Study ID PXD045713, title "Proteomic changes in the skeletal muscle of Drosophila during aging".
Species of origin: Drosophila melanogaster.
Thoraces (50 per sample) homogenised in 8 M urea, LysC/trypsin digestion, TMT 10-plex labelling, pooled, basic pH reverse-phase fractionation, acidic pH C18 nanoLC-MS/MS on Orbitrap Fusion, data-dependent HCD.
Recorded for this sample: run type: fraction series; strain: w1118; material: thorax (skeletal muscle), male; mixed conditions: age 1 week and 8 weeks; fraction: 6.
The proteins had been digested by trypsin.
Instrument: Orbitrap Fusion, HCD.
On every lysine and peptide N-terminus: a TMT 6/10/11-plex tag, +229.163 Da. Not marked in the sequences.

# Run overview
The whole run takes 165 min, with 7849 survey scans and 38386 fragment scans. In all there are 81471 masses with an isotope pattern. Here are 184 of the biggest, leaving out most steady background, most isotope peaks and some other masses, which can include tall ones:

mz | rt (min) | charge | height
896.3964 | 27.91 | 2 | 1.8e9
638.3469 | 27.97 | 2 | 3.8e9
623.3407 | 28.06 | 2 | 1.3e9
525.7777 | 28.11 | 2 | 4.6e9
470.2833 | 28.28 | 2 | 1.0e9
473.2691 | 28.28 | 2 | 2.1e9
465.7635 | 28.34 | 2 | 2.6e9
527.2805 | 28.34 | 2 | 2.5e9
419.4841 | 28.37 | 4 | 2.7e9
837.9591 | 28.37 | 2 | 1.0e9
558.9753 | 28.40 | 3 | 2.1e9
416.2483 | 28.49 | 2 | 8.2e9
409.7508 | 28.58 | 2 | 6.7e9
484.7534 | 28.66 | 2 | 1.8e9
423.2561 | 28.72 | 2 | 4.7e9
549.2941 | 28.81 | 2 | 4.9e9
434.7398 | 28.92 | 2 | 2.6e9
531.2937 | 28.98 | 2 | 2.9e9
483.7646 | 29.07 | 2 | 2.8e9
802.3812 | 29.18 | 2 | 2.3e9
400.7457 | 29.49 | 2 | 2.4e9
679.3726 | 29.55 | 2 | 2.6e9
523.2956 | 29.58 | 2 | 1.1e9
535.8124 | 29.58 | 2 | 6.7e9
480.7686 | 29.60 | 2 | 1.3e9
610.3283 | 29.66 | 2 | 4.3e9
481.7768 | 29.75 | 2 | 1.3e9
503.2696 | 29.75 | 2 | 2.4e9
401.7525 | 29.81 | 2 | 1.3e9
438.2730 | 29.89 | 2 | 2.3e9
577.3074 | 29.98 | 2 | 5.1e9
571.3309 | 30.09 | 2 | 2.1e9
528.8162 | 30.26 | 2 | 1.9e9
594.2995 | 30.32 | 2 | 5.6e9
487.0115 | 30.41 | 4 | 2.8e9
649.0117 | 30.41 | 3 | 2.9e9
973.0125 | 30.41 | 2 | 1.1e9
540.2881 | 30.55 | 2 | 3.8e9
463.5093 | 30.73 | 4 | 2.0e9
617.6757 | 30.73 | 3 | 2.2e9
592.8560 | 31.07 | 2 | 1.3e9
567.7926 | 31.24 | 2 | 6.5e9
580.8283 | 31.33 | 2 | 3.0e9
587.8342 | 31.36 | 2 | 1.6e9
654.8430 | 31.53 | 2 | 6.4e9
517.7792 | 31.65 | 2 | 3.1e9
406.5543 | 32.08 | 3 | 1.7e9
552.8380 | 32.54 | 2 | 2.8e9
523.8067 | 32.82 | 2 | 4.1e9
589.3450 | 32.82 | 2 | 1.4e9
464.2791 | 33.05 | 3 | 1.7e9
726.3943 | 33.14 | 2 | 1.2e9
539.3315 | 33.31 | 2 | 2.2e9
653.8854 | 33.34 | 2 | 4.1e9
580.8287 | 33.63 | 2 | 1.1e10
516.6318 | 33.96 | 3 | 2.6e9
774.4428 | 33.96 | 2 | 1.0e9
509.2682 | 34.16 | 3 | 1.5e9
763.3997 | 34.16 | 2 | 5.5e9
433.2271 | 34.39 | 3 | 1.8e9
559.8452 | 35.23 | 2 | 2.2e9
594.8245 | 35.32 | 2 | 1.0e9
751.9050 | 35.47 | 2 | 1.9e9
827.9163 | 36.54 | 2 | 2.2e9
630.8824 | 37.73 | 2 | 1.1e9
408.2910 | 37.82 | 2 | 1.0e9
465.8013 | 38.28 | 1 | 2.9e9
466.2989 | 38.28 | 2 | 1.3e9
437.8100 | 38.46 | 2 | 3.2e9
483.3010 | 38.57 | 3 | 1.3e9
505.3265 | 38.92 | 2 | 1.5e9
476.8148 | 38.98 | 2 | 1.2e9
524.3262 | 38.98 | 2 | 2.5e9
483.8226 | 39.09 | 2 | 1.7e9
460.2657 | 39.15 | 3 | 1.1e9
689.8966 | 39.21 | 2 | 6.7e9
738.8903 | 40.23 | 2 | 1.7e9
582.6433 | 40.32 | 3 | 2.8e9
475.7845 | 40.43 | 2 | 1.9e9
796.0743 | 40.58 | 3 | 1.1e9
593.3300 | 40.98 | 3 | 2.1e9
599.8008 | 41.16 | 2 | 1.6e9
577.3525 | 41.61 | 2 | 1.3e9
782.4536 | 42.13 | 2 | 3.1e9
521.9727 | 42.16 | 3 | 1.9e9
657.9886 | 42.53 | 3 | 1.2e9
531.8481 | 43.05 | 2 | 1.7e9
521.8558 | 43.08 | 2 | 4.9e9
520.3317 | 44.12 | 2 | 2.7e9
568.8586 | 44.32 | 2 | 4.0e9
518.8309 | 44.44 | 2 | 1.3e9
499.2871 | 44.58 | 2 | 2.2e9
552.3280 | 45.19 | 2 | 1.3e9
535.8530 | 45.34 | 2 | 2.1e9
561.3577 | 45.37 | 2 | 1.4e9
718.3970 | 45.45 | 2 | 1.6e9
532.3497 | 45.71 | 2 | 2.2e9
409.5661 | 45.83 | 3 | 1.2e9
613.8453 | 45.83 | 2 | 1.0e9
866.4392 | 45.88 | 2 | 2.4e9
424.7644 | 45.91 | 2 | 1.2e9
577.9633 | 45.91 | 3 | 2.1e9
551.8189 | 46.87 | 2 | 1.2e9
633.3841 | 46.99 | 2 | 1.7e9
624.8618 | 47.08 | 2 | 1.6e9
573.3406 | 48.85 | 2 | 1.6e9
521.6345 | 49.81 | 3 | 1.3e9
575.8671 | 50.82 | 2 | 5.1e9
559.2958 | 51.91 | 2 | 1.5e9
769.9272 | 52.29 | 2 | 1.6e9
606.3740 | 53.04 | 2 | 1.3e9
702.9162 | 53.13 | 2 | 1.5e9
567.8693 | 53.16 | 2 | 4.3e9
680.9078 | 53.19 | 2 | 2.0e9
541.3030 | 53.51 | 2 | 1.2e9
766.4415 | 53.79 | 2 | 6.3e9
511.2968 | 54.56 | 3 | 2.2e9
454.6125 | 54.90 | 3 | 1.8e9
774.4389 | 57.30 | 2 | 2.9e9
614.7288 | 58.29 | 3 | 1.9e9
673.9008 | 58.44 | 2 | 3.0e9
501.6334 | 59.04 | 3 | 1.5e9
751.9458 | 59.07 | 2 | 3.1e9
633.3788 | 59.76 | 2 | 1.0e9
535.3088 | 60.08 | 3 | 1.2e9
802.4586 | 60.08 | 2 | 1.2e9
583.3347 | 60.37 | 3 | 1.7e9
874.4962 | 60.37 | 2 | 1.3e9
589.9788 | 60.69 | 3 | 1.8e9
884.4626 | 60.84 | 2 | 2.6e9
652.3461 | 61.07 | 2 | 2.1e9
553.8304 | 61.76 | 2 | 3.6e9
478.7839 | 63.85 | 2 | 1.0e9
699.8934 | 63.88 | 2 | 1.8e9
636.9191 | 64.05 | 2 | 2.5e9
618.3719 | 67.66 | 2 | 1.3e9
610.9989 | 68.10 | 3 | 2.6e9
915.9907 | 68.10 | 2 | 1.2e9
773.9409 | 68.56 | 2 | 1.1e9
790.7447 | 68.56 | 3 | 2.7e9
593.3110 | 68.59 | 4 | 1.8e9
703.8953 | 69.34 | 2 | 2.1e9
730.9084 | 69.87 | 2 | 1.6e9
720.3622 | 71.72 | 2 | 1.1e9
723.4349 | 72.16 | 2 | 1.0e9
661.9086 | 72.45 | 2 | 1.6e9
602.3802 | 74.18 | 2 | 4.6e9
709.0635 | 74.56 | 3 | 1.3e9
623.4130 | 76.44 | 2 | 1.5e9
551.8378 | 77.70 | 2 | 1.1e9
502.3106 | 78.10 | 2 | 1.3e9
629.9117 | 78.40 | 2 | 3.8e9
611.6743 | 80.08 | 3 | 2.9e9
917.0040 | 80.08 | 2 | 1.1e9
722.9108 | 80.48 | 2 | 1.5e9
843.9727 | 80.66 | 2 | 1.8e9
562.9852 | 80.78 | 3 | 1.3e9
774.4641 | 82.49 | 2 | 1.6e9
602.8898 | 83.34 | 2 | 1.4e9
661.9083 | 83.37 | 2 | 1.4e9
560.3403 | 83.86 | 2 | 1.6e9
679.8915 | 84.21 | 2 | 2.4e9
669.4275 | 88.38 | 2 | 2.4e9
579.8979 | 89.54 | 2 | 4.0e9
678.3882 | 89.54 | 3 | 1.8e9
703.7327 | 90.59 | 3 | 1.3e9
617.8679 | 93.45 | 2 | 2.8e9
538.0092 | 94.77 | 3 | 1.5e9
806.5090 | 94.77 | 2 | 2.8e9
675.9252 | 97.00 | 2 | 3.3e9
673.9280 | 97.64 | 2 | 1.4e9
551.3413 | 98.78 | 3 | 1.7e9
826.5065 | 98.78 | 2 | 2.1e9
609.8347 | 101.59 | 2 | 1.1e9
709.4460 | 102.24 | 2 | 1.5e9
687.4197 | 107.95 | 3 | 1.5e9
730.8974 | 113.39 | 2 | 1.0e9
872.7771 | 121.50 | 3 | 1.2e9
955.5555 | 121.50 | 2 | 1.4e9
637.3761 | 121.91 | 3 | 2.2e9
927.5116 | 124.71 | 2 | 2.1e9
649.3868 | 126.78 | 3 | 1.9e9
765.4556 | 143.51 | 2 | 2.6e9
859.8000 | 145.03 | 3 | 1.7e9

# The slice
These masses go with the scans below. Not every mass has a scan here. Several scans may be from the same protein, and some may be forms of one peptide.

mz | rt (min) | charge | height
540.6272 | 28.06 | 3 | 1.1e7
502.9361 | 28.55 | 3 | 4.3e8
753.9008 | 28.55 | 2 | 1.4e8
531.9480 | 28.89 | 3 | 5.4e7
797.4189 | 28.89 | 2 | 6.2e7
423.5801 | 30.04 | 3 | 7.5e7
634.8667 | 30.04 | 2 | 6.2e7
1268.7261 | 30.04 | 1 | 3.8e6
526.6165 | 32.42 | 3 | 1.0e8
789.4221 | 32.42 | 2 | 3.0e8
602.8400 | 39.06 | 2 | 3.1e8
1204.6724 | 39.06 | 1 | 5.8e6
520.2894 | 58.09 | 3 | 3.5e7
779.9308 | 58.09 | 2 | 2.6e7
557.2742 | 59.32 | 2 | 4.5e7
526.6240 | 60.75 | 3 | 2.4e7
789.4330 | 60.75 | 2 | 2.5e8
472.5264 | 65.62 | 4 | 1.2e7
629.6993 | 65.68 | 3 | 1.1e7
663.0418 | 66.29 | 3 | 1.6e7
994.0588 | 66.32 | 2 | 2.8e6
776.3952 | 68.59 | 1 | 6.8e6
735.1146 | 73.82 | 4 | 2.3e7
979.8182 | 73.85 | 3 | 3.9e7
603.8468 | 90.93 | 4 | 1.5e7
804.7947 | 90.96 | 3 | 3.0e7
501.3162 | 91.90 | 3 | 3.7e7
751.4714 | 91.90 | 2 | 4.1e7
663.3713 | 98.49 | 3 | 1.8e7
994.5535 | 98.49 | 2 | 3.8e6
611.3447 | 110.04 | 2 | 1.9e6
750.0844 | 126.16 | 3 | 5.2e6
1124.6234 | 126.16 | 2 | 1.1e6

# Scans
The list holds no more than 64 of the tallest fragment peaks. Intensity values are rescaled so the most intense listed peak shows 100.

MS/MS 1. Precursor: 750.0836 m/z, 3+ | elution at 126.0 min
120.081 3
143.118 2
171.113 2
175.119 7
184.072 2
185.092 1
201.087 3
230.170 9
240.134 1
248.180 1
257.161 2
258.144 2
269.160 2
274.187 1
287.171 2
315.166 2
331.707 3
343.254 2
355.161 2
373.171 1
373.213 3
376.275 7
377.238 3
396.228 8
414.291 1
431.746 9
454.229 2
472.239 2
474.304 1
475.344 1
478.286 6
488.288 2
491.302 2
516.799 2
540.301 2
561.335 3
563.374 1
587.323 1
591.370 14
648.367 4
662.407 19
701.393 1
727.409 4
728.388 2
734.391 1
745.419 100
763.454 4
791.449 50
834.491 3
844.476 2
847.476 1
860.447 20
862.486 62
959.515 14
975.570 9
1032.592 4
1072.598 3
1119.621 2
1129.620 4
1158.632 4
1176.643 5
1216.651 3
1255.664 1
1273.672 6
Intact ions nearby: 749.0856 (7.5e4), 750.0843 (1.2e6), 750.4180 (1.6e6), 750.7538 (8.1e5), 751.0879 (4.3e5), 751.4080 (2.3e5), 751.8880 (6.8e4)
Proposed peptide: FTLAEAIGSGLVDPSSTVVR, very strong
From: Short stop, isoform H (shot, A1Z9J3)
What each peak is:
y1 175.119
y2 274.187
y4 474.304
y5 561.335
y6 648.367
y7 745.419
y7++ 373.213
y8 860.447
y9 959.515
y10 1072.598
y11 1129.620
y12 1216.651
y13 1273.672
b1 377.238
b2 478.286
b3 591.370
b4 662.407
b5 791.449
b6 862.486
b7 975.570
b8 1032.592
b9 1119.621
b10 1176.643
y2-NH3 257.161
y7-H2O 727.409
y7-NH3 728.388
y13-H2O 1255.664
b6-H2O 844.476
b10-H2O 1158.632
a3 563.374
a5 763.454
a6 834.491
int IG-CO 143.118
int IG 171.113
int PS 185.092
int AE 201.087
int IGS-H2O 240.134
int IGS 258.144
int IGSG 315.166
int PSST 373.171
int PSSTV 472.239
immonium F 120.081
whole tag 230.170

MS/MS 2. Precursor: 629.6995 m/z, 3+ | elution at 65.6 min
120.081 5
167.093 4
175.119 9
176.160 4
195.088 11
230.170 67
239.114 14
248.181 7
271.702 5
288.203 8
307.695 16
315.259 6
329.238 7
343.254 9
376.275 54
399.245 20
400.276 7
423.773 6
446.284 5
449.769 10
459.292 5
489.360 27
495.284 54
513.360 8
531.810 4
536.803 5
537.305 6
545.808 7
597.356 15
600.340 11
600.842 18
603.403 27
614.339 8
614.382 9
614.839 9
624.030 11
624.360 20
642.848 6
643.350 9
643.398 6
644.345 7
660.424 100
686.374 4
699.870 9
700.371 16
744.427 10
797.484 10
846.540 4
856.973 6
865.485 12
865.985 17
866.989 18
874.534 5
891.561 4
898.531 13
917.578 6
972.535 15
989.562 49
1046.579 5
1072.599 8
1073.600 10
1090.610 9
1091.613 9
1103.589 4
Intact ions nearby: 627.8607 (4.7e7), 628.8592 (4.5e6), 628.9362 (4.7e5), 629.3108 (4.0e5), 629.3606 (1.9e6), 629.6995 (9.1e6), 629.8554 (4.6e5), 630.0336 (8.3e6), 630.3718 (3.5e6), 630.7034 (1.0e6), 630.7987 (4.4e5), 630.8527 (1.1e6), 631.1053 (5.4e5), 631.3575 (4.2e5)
Proposed peptide: LRDFLDTHGNLK, very strong
From: Short stop, isoform H (shot, A1Z9J3)
What each peak is:
y1 376.275
y2 489.360
y3 603.403
y4 660.424
y5 797.484
y5++ 399.245
y6 898.531
y6++ 449.769
b1 343.254
b3 614.382
b3++ 307.695
b5 874.534
b6 989.562
b6++ 495.284
b7 1090.610
b7++ 545.808
b8++ 614.339
b9++ 642.848
b10++ 699.870
y4-NH3 643.398
b3-NH3 597.356
b4-NH3 744.427
b6-NH3 972.535
b7-H2O 1072.599
b7-H2O++ 536.803
a1 315.259
a5 846.540
prec-NH3+++ 624.030
int HG-CO 167.093
int HG 195.088
int TH 239.114
immonium F 120.081
whole tag 230.170
b7-H2O++ 13C 537.305
b8++ 13C 614.839
prec-NH3+++ 13C 624.360
b9++ 13C 643.350
b7 13C 1091.613

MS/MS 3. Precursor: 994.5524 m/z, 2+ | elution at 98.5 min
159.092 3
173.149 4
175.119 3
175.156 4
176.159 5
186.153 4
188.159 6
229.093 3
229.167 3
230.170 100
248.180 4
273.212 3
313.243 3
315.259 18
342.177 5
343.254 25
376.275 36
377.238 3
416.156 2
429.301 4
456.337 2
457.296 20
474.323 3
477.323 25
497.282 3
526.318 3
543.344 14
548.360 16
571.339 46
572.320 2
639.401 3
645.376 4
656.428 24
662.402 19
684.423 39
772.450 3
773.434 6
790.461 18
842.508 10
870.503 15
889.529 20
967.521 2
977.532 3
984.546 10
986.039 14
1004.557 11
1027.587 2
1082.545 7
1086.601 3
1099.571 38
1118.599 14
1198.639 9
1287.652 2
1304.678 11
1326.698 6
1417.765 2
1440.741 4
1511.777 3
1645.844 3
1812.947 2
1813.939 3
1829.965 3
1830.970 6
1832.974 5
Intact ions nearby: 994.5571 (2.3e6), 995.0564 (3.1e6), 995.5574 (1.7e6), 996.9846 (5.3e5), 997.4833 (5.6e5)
Proposed peptide: LNNLWNDVQNATK, very strong
From: Short stop, isoform H (shot, A1Z9J3)
What each peak is:
y1 376.275
y2 477.323
y3 548.360
y4 662.402
y5 790.461
y6 889.529
y7 1004.557
y8 1118.599
y9 1304.678
y10 1417.765
y12 1645.844
b1 343.254
b2 457.296
b3 571.339
b4 684.423
b5 870.503
b6 984.546
b7 1099.571
b8 1198.639
b9 1326.698
b10 1440.741
b11 1511.777
y4-NH3 645.376
y5-H2O 772.450
y5-NH3 773.434
y9-NH3 1287.652
b6-NH3 967.521
b7-NH3 1082.545
a1 315.259
a2 429.301
a3 543.344
a4 656.428
a5 842.508
prec-NH3++ 986.039
int NN 229.093
int NNL 342.177
int WND 416.156
immonium W 159.092
whole tag 230.170

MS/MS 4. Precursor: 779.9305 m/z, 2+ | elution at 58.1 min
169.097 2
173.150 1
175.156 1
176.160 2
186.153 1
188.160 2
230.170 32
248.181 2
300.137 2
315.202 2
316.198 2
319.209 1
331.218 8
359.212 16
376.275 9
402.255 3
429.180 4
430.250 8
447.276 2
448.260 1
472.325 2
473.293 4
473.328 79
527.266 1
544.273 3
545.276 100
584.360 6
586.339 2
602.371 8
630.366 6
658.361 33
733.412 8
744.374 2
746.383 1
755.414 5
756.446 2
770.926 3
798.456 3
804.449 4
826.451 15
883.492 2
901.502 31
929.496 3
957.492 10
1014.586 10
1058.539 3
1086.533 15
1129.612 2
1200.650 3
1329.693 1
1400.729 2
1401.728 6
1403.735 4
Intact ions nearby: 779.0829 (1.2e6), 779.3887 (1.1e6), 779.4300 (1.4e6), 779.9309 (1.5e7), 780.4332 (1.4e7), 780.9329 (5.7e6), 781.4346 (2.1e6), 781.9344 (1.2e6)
Proposed peptide: EADLPAMEPK, very strong
From: Short stop, isoform H (shot, A1Z9J3)
What each peak is:
y1 376.275
y2 473.328
y3 602.371
y4 733.412
y5 804.449
y6 901.502
y7 1014.586
y8 1129.612
y9 1200.650
b1 359.212
b2 430.250
b3 545.276
b4 658.361
b5 755.414
b6 826.451
b7 957.492
b8 1086.533
y3-H2O 584.360
y6-H2O 883.492
b3-H2O 527.266
a1 331.218
a2 402.255
a4 630.366
a6 798.456
a7 929.496
a8 1058.539
prec-H2O++ 770.926
int PA 169.097
int PAM 300.137
int PAME 429.180
whole tag 230.170

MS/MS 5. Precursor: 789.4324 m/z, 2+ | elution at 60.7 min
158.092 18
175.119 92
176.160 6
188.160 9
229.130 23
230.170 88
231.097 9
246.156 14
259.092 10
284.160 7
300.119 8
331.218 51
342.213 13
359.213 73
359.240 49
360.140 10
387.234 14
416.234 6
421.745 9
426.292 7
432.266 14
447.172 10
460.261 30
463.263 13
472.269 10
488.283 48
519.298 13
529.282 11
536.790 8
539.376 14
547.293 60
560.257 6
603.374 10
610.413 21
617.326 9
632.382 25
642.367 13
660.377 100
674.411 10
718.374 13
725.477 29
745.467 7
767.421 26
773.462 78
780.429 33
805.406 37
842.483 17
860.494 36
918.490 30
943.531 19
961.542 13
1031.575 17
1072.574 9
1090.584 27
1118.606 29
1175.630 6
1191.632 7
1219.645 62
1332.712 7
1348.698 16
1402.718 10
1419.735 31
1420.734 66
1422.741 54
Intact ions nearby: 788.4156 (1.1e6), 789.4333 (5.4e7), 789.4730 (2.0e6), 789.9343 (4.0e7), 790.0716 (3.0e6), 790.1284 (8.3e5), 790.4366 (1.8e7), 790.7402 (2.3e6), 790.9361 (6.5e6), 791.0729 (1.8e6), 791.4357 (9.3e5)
Proposed peptide: ETSLLSTEELAR, very strong
From: Short stop, isoform H (shot, A1Z9J3)
What each peak is:
y1 175.119
y2 246.156
y3 359.240
y4 488.283
y5 617.326
y6 718.374
y7 805.406
y8 918.490
y9 1031.575
y10 1118.606
b1 359.213
b2 460.261
b3 547.293
b4 660.377
b5 773.462
b6 860.494
b7 961.542
b8 1090.584
b10 1332.712
y1-NH3 158.092
y2-NH3 229.130
y3-NH3 342.213
b3-H2O 529.282
b4-H2O 642.367
b6-H2O 842.483
b7-H2O 943.531
b8-H2O 1072.574
a1 331.218
a2 432.266
a3 519.298
a4 632.382
a5 745.467
prec-H2O++ 780.429
int TE 231.097
int EE 259.092
int TEE 360.140
int STEE 447.172
whole tag 230.170

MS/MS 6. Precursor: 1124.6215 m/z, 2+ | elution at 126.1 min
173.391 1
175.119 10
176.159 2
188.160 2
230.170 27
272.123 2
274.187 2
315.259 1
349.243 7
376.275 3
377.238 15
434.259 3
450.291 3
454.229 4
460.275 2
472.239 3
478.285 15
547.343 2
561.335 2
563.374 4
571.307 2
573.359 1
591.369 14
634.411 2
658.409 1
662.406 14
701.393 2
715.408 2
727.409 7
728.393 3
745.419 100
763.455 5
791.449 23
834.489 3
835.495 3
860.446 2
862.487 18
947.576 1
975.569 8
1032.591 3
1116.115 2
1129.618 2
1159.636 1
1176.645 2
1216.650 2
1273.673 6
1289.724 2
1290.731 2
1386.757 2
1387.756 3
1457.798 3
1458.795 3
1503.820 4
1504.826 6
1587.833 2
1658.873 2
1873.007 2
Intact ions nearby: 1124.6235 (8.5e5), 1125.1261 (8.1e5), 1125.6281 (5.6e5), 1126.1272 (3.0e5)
Same neutral mass as scan 1, in a different charge state and at about the same time. Shared peaks include scan 1's y1, y2, y5, y7, y8, y11, y12 and y13.
Proposed peptide: FTLAEAIGSGLVDPSSTVVR, very strong
From: Short stop, isoform H (shot, A1Z9J3)
What each peak is:
y1 175.119
y2 274.187
y5 561.335
y7 745.419
y8 860.446
y11 1129.618
y12 1216.650
y13 1273.673
y14 1386.757
y15 1457.798
b1 377.238
b2 478.285
b3 591.369
b4 662.406
b5 791.449
b6 862.487
b7 975.569
b8 1032.591
b10 1176.645
b11 1289.724
b13 1503.820
y7-H2O 727.409
y7-NH3 728.393
b2-H2O 460.275
b3-H2O 573.359
a1 349.243
a2 450.291
a3 563.374
a4 634.411
a5 763.455
a6 834.489
a7 947.576
prec-NH3++ 1116.115
int AEA 272.123
int PSSTV 472.239
int PSSTVV 571.307
whole tag 230.170
a6 13C 835.495
b11 13C 1290.731
y14 13C 1387.756
y15 13C 1458.795
b13 13C 1504.826

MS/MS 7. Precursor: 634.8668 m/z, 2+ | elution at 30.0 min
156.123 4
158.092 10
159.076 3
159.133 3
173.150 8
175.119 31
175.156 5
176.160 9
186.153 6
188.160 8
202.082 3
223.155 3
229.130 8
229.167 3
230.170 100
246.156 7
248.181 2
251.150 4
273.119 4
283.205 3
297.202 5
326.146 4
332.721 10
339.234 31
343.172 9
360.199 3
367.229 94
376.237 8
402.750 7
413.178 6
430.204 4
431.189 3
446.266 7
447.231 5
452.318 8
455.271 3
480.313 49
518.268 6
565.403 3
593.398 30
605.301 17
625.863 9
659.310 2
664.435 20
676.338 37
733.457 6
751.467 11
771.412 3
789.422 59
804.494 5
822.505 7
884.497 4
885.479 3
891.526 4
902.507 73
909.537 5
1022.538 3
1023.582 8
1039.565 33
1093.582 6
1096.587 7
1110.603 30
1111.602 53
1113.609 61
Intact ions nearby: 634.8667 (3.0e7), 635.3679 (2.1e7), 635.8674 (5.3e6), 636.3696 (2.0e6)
Proposed peptide: HLLASASNAR, very strong
From: Short stop, isoform H (shot, A1Z9J3)
What each peak is:
y1 175.119
y2 246.156
y3 360.199
y4 447.231
y5 518.268
y6 605.301
y7 676.338
y8 789.422
y9 902.507
b1 367.229
b2 480.313
b3 593.398
b4 664.435
b5 751.467
b5++ 376.237
b6 822.505
b7 909.537
b7++ 455.271
b8 1023.582
y1-NH3 158.092
y2-NH3 229.130
y3-NH3 343.172
y4-NH3 430.204
y7-NH3 659.310
y8-H2O 771.412
y9-H2O 884.497
y9-NH3 885.479
b5-H2O 733.457
b6-H2O 804.494
b6-H2O++ 402.750
b7-H2O 891.526
b7-H2O++ 446.266
a1 339.234
a2 452.318
a3 565.403
prec-H2O++ 625.863
int AS 159.076
int SN 202.082
int ASN 273.119
whole tag 230.170

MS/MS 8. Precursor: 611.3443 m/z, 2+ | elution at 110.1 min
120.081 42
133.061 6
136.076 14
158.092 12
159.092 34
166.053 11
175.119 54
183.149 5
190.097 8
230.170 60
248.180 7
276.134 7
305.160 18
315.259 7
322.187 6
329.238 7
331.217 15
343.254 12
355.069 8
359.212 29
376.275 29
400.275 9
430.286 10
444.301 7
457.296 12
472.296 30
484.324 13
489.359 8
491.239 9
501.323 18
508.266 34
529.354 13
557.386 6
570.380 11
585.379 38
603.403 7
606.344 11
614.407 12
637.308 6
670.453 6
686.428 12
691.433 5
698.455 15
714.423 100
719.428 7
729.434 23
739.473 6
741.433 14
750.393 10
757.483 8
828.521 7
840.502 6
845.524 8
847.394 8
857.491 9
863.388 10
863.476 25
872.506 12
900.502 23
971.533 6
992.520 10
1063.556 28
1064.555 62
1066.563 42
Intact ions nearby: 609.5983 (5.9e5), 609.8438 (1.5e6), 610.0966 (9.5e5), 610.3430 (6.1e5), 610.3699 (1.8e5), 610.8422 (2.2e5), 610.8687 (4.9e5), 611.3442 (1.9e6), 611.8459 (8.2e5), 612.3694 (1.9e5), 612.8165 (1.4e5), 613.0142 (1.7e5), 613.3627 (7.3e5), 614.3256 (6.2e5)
Proposed peptide: ELLEWFR, very strong
From: Short stop, isoform H (shot, A1Z9J3)
What each peak is:
y1 175.119
y2 322.187
y3 508.266
y4 637.308
y5 750.393
y6 863.476
b1 359.212
b2 472.296
b3 585.379
b4 714.423
b5 900.502
y1-NH3 158.092
y2-NH3 305.160
y3-NH3 491.239
a1 331.217
a2 444.301
a3 557.386
a4 686.428
a5 872.506
immonium F 120.081
immonium W 159.092
whole tag 230.170

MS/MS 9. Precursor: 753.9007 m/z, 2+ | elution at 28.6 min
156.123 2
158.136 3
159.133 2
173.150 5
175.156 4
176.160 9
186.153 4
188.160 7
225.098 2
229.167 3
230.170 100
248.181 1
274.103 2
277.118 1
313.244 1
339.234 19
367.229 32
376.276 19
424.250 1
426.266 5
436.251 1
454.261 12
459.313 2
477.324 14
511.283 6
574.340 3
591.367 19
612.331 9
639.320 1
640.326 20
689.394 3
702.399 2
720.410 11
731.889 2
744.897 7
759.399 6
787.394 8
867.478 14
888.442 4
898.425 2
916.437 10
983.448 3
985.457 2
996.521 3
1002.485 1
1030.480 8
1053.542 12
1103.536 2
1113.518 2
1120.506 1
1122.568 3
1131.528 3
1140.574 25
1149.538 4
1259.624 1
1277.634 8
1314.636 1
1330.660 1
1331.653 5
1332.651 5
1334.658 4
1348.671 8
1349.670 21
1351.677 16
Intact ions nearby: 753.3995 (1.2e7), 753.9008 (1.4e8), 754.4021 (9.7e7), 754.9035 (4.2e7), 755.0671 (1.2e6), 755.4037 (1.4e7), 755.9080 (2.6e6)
Proposed peptide: HSGEFENTK, very strong
From: Short stop, isoform H (shot, A1Z9J3)
What each peak is:
y1 376.276
y2 477.324
y3 591.367
y4 720.410
y5 867.478
y6 996.521
y7 1053.542
y8 1140.574
b1 367.229
b2 454.261
b3 511.283
b4 640.326
b5 787.394
b6 916.437
b7 1030.480
b8 1131.528
y2-H2O 459.313
y3-NH3 574.340
y4-H2O 702.399
y8-H2O 1122.568
b2-H2O 436.251
b6-H2O 898.425
b8-H2O 1113.518
a1 339.234
a2 426.266
a4 612.331
a5 759.399
a6 888.442
a7 1002.485
a8 1103.536
prec-H2O++ 744.897
int SGE 274.103
int EF 277.118
whole tag 230.170

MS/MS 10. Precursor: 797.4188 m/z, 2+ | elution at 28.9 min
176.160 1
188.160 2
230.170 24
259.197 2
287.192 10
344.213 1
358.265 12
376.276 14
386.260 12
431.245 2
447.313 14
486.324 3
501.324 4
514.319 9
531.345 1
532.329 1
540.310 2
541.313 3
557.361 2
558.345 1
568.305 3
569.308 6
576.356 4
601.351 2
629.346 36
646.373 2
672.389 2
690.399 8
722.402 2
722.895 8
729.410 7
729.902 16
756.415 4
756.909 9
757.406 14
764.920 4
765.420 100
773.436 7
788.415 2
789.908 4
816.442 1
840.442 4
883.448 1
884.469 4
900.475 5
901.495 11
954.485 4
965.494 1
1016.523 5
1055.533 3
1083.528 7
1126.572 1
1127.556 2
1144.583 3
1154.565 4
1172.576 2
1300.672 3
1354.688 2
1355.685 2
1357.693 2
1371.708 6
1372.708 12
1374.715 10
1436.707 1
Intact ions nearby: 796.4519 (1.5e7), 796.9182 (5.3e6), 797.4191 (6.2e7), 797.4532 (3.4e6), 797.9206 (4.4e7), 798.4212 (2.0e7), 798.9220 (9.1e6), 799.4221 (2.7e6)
Proposed peptide: GVQDQM[+15.9949]NEAK, very strong
From: Short stop, isoform H (shot, A1Z9J3)
What each peak is:
y1 376.276
y2 447.313
y3 576.356
y4 690.399
y6 965.494
b1 287.192
b2 386.260
b3 514.319
b4 629.346
b5 757.406
y3-H2O 558.345
y4-H2O 672.389
y5-CH4SO 773.436
y6-CH4SO 901.495
y7-CH4SO 1016.523
y8-CH4SO 1144.583
b6-CH4SO 840.442
b7-CH4SO 954.485
b8-CH4SO 1083.528
b9-CH4SO 1154.565
a1 259.197
a2 358.265
a3 486.324
a4 601.351
a5 729.410
prec-CH4SO++ 765.420
prec-H2O++ 788.415
whole tag 230.170

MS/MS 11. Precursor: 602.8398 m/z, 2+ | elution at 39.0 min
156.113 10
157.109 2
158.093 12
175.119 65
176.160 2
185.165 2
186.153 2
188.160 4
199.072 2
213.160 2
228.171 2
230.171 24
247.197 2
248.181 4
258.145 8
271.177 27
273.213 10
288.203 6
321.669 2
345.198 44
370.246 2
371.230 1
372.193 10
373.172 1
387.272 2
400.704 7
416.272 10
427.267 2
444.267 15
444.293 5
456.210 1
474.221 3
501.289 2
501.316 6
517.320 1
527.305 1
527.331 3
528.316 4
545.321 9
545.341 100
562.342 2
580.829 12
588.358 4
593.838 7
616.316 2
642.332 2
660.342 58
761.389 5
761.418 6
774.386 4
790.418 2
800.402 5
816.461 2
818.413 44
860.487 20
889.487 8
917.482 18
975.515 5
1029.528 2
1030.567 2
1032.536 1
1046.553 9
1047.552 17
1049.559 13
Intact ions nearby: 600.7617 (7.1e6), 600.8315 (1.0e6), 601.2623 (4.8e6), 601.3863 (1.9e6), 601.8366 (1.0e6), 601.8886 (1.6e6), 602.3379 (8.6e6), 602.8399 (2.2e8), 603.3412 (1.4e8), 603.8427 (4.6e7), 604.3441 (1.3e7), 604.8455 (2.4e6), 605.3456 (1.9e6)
Proposed peptide: DVTDTGVLR, very strong
From: Short stop, isoform H (shot, A1Z9J3)
What each peak is:
y1 175.119
y2 288.203
y3 387.272
y4 444.293
y5 545.341
y7 761.418
y8 860.487
b1 345.198
b2 444.267
b4 660.342
b5 761.389
b6 818.413
b7 917.482
b8 1030.567
y1-H2O 157.109
y1-NH3 158.093
y2-NH3 271.177
y3-NH3 370.246
y4-NH3 427.267
y5-H2O 527.331
y5-NH3 528.316
b3-H2O 527.305
b4-H2O 642.332
b6-H2O 800.402
a2 416.272
a3 517.320
a6 790.418
a7 889.487
prec-H2O++ 593.838
int VL-CO 185.165
int VL 213.160
int TGV 258.145
int TGVL 371.230
int DTGV 373.172
whole tag 230.171

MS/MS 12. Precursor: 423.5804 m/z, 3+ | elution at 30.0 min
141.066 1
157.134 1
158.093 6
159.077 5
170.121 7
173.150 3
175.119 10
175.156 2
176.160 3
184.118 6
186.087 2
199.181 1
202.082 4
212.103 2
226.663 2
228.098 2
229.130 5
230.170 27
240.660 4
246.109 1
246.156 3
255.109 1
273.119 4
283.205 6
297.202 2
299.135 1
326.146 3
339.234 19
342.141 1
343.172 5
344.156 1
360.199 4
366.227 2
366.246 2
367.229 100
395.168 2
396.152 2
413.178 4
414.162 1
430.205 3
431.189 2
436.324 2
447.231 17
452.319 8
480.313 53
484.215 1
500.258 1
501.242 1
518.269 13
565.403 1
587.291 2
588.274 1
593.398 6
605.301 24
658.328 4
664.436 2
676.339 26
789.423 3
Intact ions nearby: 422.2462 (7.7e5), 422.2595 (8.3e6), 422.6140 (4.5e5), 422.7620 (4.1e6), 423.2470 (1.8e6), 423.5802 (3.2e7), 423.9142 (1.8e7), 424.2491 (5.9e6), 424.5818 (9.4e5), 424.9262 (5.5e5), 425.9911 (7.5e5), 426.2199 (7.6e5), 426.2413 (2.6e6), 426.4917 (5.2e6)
Same neutral mass as scan 7, at another charge and at about the same time. The peaks in common include scan 7's y1, y2, y3, y4, y5, y6, y7 and y8.
Proposed peptide: HLLASASNAR, very strong
From: Short stop, isoform H (shot, A1Z9J3)
What each peak is:
y1 175.119
y2 246.156
y3 360.199
y4 447.231
y5 518.269
y6 605.301
y7 676.339
y8 789.423
b1 367.229
b1++ 184.118
b2 480.313
b2++ 240.660
b3 593.398
b3++ 297.202
b4 664.436
y1-NH3 158.093
y2-NH3 229.130
y3-NH3 343.172
y4-NH3 430.205
y5-H2O 500.258
y5-NH3 501.242
y6-H2O 587.291
y6-NH3 588.274
y7-H2O 658.328
a1 339.234
a2 452.319
a3 565.403
int AS-H2O 141.066
int AS 159.077
int NA 186.087
int SN 202.082
int SAS-H2O 228.098
int SAS 246.109
int ASN-H2O 255.109
int ASN 273.119
int ASNA 344.156
whole tag 230.170

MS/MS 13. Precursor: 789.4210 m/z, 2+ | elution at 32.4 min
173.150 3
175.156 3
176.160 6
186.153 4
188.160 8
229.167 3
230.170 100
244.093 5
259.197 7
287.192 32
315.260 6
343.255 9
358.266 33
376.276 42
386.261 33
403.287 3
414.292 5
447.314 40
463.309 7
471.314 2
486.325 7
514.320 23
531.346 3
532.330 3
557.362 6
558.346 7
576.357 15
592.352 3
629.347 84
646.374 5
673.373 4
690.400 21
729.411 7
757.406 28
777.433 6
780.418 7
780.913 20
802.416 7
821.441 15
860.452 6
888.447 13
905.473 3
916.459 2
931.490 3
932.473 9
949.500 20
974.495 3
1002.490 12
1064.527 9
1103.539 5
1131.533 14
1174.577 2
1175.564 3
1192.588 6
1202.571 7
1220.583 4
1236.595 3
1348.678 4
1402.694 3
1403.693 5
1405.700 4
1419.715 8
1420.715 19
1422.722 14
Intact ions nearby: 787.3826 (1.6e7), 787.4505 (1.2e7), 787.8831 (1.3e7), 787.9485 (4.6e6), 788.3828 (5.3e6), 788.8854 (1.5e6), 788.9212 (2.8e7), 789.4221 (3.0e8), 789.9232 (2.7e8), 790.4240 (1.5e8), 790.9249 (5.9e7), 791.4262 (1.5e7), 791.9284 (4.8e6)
Relative to scan 10, this peptide measures about 16.00 Da lighter. Shared peaks include that scan's b2, b3, b4, b5, y1, y2, y3 and y4. Shifted by that mass: that scan's y6 to 949.500.
Proposed peptide: GVQDQMNEAK, very strong
From: Short stop, isoform H (shot, A1Z9J3)
What each peak is:
y1 376.276
y2 447.314
y3 576.357
y4 690.400
y5 821.441
y6 949.500
y7 1064.527
y8 1192.588
b1 287.192
b2 386.261
b3 514.320
b4 629.347
b5 757.406
b6 888.447
b7 1002.490
b8 1131.533
b9 1202.571
y3-H2O 558.346
y4-NH3 673.373
y6-H2O 931.490
y6-NH3 932.473
y8-H2O 1174.577
y8-NH3 1175.564
a1 259.197
a2 358.266
a3 486.325
a5 729.411
a6 860.452
a7 974.495
a8 1103.539
prec-H2O++ 780.418
prec-NH3++ 780.913
int QD 244.093
whole tag 230.170
Further peaks fit a co-eluting peptide: LAGSEDNAESK, 2+, precursor 789.92. Ions: b2 414.292, y2 463.309, b3 471.314, y3 592.352, y5 777.433, b6 802.416, b7 916.459, y10 1236.595

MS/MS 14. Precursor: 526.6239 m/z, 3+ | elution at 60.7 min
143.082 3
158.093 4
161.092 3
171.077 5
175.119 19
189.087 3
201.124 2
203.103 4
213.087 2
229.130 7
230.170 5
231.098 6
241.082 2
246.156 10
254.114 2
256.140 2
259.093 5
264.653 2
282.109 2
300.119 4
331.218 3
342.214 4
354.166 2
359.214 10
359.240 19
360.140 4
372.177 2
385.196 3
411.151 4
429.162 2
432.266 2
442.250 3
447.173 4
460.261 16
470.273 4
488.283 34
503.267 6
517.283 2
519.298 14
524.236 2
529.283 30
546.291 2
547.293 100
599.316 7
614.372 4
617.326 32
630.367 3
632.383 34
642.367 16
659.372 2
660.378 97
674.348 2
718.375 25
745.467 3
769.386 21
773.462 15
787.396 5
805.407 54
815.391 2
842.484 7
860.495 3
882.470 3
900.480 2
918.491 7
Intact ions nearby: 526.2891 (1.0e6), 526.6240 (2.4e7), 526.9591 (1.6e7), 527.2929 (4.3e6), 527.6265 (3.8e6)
Same neutral mass as scan 5, in a different charge state and at about the same time. The peaks in common include that scan's y1, y2, y3, y4, y5, y6, y7 and y8.
Proposed peptide: ETSLLSTEELAR, very strong
From: Short stop, isoform H (shot, A1Z9J3)
What each peak is:
y1 175.119
y2 246.156
y3 359.240
y4 488.283
y5 617.326
y6 718.375
y7 805.407
y8 918.491
b1 359.214
b2 460.261
b3 547.293
b4 660.378
b5 773.462
b6 860.495
y1-NH3 158.093
y2-NH3 229.130
y3-NH3 342.214
y4-H2O 470.273
y5-H2O 599.316
y7-H2O 787.396
y8-H2O 900.480
b2-H2O 442.250
b3-H2O 529.283
b4-H2O 642.367
b6-H2O 842.484
a1 331.218
a2 432.266
a3 519.298
a4 632.383
a5 745.467
int TS-CO 161.092
int TS-H2O 171.077
int TS 189.087
int SL 201.124
int TE-CO 203.103
int TE-H2O 213.087
int TE 231.098
int EE-H2O 241.082
int EE 259.093
int EEL-H2O 354.166
int TEE 360.140
int EEL 372.177
int STEE 447.173
whole tag 230.170

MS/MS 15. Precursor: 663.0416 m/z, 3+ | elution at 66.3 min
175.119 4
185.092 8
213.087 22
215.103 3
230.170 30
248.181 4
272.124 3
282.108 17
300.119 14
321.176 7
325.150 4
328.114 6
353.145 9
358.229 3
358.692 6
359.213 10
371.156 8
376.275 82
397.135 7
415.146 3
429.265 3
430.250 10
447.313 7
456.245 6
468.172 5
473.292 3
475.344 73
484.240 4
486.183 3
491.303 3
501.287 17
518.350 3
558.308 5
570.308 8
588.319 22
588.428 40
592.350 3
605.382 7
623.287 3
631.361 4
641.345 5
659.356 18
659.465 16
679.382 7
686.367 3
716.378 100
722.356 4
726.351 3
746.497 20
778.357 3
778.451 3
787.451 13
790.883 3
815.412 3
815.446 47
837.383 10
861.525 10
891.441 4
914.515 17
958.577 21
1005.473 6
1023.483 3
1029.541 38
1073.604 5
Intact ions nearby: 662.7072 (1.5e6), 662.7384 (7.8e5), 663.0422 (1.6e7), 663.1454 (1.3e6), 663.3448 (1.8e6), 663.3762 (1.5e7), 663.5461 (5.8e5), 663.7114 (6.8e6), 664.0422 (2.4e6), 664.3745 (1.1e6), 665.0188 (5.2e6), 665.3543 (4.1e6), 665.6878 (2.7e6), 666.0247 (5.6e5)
Proposed peptide: EAASAGVVDPDSALVK, very strong
From: Short stop, isoform H (shot, A1Z9J3)
What each peak is:
y1 376.275
y2 475.344
y3 588.428
y4 659.465
y5 746.497
y6 861.525
y7 958.577
y8 1073.604
b1 359.213
b2 430.250
b3 501.287
b4 588.319
b5 659.356
b6 716.378
b7 815.446
b8 914.515
b9 1029.541
b4-H2O 570.308
b5-H2O 641.345
a3 473.292
a5 631.361
a7 787.451
int DP-CO 185.092
int DP 213.087
int VD 215.103
int PDS-H2O 282.108
int PDS 300.119
int DPD 328.114
int PDSA 371.156
int DPDS 415.146
int PDSAL 484.240
whole tag 230.170

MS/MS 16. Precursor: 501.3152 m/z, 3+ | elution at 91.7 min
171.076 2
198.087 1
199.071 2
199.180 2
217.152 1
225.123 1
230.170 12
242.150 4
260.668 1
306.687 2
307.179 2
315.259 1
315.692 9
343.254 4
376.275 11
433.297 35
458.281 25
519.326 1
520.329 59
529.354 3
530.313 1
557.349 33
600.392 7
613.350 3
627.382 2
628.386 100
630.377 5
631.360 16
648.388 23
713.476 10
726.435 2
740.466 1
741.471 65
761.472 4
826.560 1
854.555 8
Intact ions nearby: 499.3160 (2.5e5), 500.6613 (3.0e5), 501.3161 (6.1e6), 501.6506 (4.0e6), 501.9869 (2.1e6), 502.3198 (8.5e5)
Proposed peptide: LDVALLQSGK, very strong
From: Short stop, isoform H (shot, A1Z9J3)
What each peak is:
y1 376.275
y2 433.297
y2++ 217.152
y3 520.329
y3++ 260.668
y4 648.388
y5 761.472
b1 343.254
b2 458.281
b3 557.349
b4 628.386
b5 741.471
b6 854.555
y4-H2O 630.377
y4-NH3 631.360
y4-H2O++ 315.692
a1 315.259
a3 529.354
a4 600.392
a5 713.476
a6 826.560
int LQ 242.150
whole tag 230.170

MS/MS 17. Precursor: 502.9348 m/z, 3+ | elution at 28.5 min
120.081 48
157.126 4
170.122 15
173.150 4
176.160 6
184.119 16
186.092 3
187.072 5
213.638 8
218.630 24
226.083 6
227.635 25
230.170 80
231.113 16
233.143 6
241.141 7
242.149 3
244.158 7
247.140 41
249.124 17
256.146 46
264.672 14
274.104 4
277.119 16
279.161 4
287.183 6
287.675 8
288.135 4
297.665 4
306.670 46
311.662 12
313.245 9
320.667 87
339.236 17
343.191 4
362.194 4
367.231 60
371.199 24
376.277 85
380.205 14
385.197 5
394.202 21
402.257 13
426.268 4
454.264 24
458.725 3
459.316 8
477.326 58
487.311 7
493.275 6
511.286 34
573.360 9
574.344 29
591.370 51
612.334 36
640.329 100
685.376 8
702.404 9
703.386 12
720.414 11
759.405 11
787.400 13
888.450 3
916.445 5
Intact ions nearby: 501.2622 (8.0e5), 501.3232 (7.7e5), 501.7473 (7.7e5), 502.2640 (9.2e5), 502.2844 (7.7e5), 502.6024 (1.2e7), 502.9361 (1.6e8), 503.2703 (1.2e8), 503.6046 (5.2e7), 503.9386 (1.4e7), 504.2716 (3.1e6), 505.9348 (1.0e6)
The same neutral mass as scan 9, at another charge and at about the same time. Shared peaks include that scan's b3, b4, b5, b6, y1, y2, y3 and y4.
Proposed peptide: HSGEFENTK, very strong
From: Short stop, isoform H (shot, A1Z9J3)
What each peak is:
y1 376.277
y2 477.326
y3 591.370
y4 720.414
b1 367.231
b1++ 184.119
b2 454.264
b2++ 227.635
b3 511.286
b3++ 256.146
b4 640.329
b4++ 320.667
b5 787.400
b5++ 394.202
b6 916.445
b6++ 458.725
y2-H2O 459.316
y3-H2O 573.360
y3-NH3 574.344
y3-H2O++ 287.183
y3-NH3++ 287.675
y4-H2O 702.404
y4-NH3 703.386
b2-H2O++ 218.630
b3-H2O 493.275
b3-H2O++ 247.140
b4-H2O++ 311.662
b5-H2O++ 385.197
a1 339.236
a2 426.268
a4 612.334
a5 759.405
a6 888.450
int GE 187.072
int EF-CO 249.124
int SGE 274.104
int EF 277.119
immonium F 120.081
whole tag 230.170

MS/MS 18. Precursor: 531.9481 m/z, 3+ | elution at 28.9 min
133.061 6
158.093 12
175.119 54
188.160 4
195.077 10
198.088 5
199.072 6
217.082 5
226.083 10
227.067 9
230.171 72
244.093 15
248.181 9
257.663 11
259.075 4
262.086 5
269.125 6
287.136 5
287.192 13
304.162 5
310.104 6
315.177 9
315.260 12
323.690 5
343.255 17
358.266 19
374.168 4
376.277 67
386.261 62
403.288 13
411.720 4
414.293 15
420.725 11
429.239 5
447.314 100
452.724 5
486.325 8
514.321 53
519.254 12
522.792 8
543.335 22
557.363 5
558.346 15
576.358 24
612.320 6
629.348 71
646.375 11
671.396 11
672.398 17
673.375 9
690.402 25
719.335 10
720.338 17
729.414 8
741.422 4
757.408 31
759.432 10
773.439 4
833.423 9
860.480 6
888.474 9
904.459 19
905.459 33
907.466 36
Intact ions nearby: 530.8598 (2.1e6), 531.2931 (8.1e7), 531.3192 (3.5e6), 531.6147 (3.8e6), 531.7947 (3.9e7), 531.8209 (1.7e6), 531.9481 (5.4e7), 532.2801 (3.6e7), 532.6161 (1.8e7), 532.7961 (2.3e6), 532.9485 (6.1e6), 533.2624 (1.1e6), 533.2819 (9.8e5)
Same neutral mass as scan 10, in a different charge state and at about the same time. The peaks in common include that scan's b2, b3, b4, b5, y1, y2, y3 and y4.
Proposed peptide: GVQDQM[+15.9949]NEAK, very strong
From: Short stop, isoform H (shot, A1Z9J3)
What each peak is:
y1 376.277
y2 447.314
y3 576.358
y4 690.402
b1 287.192
b2 386.261
b3 514.321
b4 629.348
b5 757.408
y3-H2O 558.346
y4-NH3 673.375
y5-CH4SO 773.439
b4-NH3 612.320
a2 358.266
a3 486.325
a5 729.414
int QD 244.093
int M[+15.9949]N 262.086
whole tag 230.171

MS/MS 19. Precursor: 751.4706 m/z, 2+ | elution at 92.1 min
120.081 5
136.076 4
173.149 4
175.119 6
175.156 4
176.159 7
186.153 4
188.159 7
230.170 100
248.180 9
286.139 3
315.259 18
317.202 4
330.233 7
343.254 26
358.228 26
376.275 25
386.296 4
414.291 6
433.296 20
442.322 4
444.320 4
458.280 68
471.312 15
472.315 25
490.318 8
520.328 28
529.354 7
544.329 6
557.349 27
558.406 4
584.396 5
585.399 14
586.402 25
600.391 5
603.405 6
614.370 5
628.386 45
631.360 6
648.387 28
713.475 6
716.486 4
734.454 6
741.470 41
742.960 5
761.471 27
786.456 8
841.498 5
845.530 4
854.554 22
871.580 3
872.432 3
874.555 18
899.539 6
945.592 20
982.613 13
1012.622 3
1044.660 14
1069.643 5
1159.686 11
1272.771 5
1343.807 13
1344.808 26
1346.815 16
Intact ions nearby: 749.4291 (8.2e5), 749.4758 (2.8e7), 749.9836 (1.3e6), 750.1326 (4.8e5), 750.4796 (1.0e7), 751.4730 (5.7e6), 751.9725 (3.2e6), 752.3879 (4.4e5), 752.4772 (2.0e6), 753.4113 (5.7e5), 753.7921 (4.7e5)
The same neutral mass as scan 16, at another charge and at about the same time. Recurring here: scan 16's b4, b5, b6, y1, y2, y3, y4 and y5.
Proposed peptide: LDVALLQSGK, very strong
From: Short stop, isoform H (shot, A1Z9J3)
What each peak is:
y1 376.275
y2 433.296
y3 520.328
y4 648.387
y5 761.471
y6 874.555
y7 945.592
y8 1044.660
y9 1159.686
b1 343.254
b2 458.280
b3 557.349
b4 628.386
b5 741.470
b6 854.554
b7 982.613
b8 1069.643
y4-NH3 631.360
a1 315.259
a3 529.354
a4 600.391
a5 713.475
prec-NH3++ 742.960
int DVA 286.139
whole tag 230.170

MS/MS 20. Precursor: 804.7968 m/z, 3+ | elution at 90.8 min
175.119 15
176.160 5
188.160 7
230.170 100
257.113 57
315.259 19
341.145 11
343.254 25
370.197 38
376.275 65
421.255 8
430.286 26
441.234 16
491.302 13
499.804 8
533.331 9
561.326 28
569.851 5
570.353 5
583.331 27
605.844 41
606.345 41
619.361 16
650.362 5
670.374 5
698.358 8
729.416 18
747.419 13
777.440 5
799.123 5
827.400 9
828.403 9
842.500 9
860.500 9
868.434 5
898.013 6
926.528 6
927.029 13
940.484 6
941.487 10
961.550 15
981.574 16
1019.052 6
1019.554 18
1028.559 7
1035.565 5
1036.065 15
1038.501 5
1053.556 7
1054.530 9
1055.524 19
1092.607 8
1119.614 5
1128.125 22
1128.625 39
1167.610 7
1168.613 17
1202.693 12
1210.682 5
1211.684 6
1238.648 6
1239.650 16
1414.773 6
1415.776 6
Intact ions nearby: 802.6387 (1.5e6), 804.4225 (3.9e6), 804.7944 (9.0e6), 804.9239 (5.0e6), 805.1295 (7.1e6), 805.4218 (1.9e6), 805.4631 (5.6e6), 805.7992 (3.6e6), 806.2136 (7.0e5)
Proposed peptide: LSMPALRPDQITLQQDK, very strong
From: Short stop, isoform H (shot, A1Z9J3)
What each peak is:
y1 376.275
y2 491.302
y3 619.361
y4 747.419
y5 860.500
y6 961.550
y8 1202.693
y10 1414.773
y14++ 926.528
y16++ 1035.565
b1 343.254
b2 430.286
b3 561.326
b5 729.416
b6 842.500
b7++ 499.804
b9 1210.682
b9++ 605.844
b16++ 1019.052
y9-H2O++ 650.362
b7-NH3 981.574
a1 315.259
a3 533.331
prec-NH3+++ 799.123
int PDQ 341.145
whole tag 230.170
b9++ 13C 606.345
y14++ 13C 927.029
b9 13C 1211.684
y10 13C 1415.776

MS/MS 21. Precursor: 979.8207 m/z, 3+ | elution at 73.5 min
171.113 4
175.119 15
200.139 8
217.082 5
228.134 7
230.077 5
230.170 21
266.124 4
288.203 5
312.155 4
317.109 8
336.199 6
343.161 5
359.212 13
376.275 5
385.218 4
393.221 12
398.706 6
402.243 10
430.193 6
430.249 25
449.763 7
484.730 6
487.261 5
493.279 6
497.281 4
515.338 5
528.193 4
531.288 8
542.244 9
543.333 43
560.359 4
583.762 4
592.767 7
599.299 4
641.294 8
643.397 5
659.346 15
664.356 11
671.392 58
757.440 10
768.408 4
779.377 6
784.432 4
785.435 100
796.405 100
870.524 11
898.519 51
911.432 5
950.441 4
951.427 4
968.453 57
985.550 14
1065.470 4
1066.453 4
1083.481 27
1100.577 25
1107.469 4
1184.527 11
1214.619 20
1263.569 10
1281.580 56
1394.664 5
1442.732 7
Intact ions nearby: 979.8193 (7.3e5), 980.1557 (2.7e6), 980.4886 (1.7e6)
Proposed peptide: EALQNISDNLDTLPTDGDHQENLR, very strong
From: Short stop, isoform H (shot, A1Z9J3)
What each peak is:
y1 175.119
y2 288.203
y3 402.243
y4 531.288
y5 659.346
y6 796.405
y6++ 398.706
y7 911.432
y8 968.453
y8++ 484.730
y9 1083.481
y9++ 542.244
y10 1184.527
y10++ 592.767
y11 1281.580
y11++ 641.294
y12 1394.664
b1 359.212
b2 430.249
b3 543.333
b4 671.392
b5 785.435
b6 898.519
b7 985.550
b8 1100.577
b9 1214.619
b11 1442.732
y3-NH3 385.218
y6-NH3 779.377
y8-H2O 950.441
y8-NH3 951.427
y9-H2O 1065.470
y9-NH3 1066.453
y10-H2O++ 583.762
y11-H2O 1263.569
b5-NH3 768.408
a3 515.338
a4 643.397
a5 757.440
a6 870.524
int NI-CO 200.139
int DT 217.082
int NI 228.134
int DN 230.077
int HQ 266.124
int SDN 317.109
int DNL 343.161
int NISD 430.193
whole tag 230.170

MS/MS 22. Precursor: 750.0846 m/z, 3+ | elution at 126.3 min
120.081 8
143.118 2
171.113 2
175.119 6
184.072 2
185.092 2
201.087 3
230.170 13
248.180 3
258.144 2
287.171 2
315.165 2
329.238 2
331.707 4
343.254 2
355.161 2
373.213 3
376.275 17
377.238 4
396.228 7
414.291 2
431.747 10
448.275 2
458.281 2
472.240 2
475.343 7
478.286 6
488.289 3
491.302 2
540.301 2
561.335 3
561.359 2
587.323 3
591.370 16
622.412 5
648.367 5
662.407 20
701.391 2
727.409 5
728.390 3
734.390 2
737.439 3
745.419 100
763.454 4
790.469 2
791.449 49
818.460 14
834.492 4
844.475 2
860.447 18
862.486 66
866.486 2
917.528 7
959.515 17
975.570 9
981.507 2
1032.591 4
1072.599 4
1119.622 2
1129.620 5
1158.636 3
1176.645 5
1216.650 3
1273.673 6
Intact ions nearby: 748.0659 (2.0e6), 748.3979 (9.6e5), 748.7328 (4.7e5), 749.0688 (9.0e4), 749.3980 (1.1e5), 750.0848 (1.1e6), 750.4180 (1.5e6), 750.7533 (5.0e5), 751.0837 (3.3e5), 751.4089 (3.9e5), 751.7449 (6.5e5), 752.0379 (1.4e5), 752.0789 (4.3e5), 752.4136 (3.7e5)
Same precursor as scan 1 and at about the same time. Recurring here: scan 1's y7, y7++, y8, y9, y10, y11, y12 and y13.
Proposed peptide: FTLAEAIGSGLVDPSSTVVR, very strong
From: Short stop, isoform H (shot, A1Z9J3)
What each peak is:
y1 175.119
y5 561.335
y6 648.367
y7 745.419
y7++ 373.213
y8 860.447
y9 959.515
y10 1072.599
y11 1129.620
y12 1216.650
y13 1273.673
b1 377.238
b2 478.286
b3 591.370
b4 662.407
b5 791.449
b6 862.486
b7 975.570
b8 1032.591
b9 1119.622
b10 1176.645
y7-H2O 727.409
y7-NH3 728.390
b6-H2O 844.475
b10-H2O 1158.636
a5 763.454
a6 834.492
int IG-CO 143.118
int IG 171.113
int PS 185.092
int AE 201.087
int IGS 258.144
int IGSG 315.165
int PSSTV 472.240
immonium F 120.081
whole tag 230.170

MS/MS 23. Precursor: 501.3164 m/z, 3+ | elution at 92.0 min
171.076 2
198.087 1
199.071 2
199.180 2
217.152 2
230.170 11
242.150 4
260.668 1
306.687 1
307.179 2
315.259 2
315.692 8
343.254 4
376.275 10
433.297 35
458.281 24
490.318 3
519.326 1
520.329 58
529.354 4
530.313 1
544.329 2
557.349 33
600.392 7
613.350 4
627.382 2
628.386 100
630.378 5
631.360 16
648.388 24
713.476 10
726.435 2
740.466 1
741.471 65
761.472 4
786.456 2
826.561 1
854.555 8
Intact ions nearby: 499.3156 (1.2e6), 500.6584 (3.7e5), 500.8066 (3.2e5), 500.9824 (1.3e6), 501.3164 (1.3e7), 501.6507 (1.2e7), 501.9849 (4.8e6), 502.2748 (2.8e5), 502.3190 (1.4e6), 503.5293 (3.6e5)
Same neutral mass as scan 19, at another charge and at about the same time. Shared peaks include scan 19's b4, b5, b6, y1, y2, y3, y4 and y5.
Proposed peptide: LDVALLQSGK, very strong
From: Short stop, isoform H (shot, A1Z9J3)
What each peak is:
y1 376.275
y2 433.297
y2++ 217.152
y3 520.329
y3++ 260.668
y4 648.388
y5 761.472
b1 343.254
b2 458.281
b3 557.349
b4 628.386
b5 741.471
b6 854.555
y4-H2O 630.378
y4-NH3 631.360
y4-H2O++ 315.692
a1 315.259
a3 529.354
a4 600.392
a5 713.476
a6 826.561
int LQ 242.150
whole tag 230.170

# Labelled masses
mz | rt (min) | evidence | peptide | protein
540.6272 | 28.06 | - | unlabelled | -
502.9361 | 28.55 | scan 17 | HSGEFENTK | shot
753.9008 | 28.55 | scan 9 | HSGEFENTK | shot
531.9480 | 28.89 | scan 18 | GVQDQM[+15.9949]NEAK | shot
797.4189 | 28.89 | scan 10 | GVQDQM[+15.9949]NEAK | shot
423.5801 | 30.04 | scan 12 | HLLASASNAR | shot
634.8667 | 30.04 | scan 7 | HLLASASNAR | shot
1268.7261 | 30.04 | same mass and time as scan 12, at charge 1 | HLLASASNAR | shot
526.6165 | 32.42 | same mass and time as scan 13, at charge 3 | GVQDQMNEAK | shot
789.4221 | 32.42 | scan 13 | GVQDQMNEAK | shot
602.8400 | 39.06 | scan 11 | DVTDTGVLR | shot
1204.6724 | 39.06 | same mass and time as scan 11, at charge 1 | DVTDTGVLR | shot
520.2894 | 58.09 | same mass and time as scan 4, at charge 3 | EADLPAMEPK | shot
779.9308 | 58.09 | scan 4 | EADLPAMEPK | shot
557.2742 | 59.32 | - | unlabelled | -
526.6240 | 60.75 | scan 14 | ETSLLSTEELAR | shot
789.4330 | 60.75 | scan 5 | ETSLLSTEELAR | shot
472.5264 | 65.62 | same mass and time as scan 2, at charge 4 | LRDFLDTHGNLK | shot
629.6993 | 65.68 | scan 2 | LRDFLDTHGNLK | shot
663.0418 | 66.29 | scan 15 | EAASAGVVDPDSALVK | shot
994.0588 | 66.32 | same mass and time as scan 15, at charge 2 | EAASAGVVDPDSALVK | shot
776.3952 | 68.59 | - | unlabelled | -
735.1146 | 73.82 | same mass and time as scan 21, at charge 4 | EALQNISDNLDTLPTDGDHQENLR | shot
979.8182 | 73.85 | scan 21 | EALQNISDNLDTLPTDGDHQENLR | shot
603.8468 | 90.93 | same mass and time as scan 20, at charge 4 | LSMPALRPDQITLQQDK | shot
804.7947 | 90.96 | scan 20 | LSMPALRPDQITLQQDK | shot
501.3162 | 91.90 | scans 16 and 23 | LDVALLQSGK | shot
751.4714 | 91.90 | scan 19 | LDVALLQSGK | shot
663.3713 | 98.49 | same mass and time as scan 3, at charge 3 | LNNLWNDVQNATK | shot
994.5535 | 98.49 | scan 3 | LNNLWNDVQNATK | shot
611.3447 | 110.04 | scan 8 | ELLEWFR | shot
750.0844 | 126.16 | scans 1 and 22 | FTLAEAIGSGLVDPSSTVVR | shot
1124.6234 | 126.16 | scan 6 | FTLAEAIGSGLVDPSSTVVR | shot

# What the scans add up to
- Scans 1, 2, 3, 4, 5, 6, 7, 8, 9, 10, 11, 12, 13, 14, 15, 16, 17, 18, 19, 20, 21, 22 and 23: 14 peptides of Short stop, isoform H (shot, A1Z9J3). These scans cover residues 4764-4779, 4866-4885, 5225-5234, 5370-5379, 5441-5452, 5483-5491, 5794-5805, 5916-5939, 6167-6175, 6547-6556, 6989-6995, 7003-7012, 7114-7130 and 7286-7298 of its 8805 residues.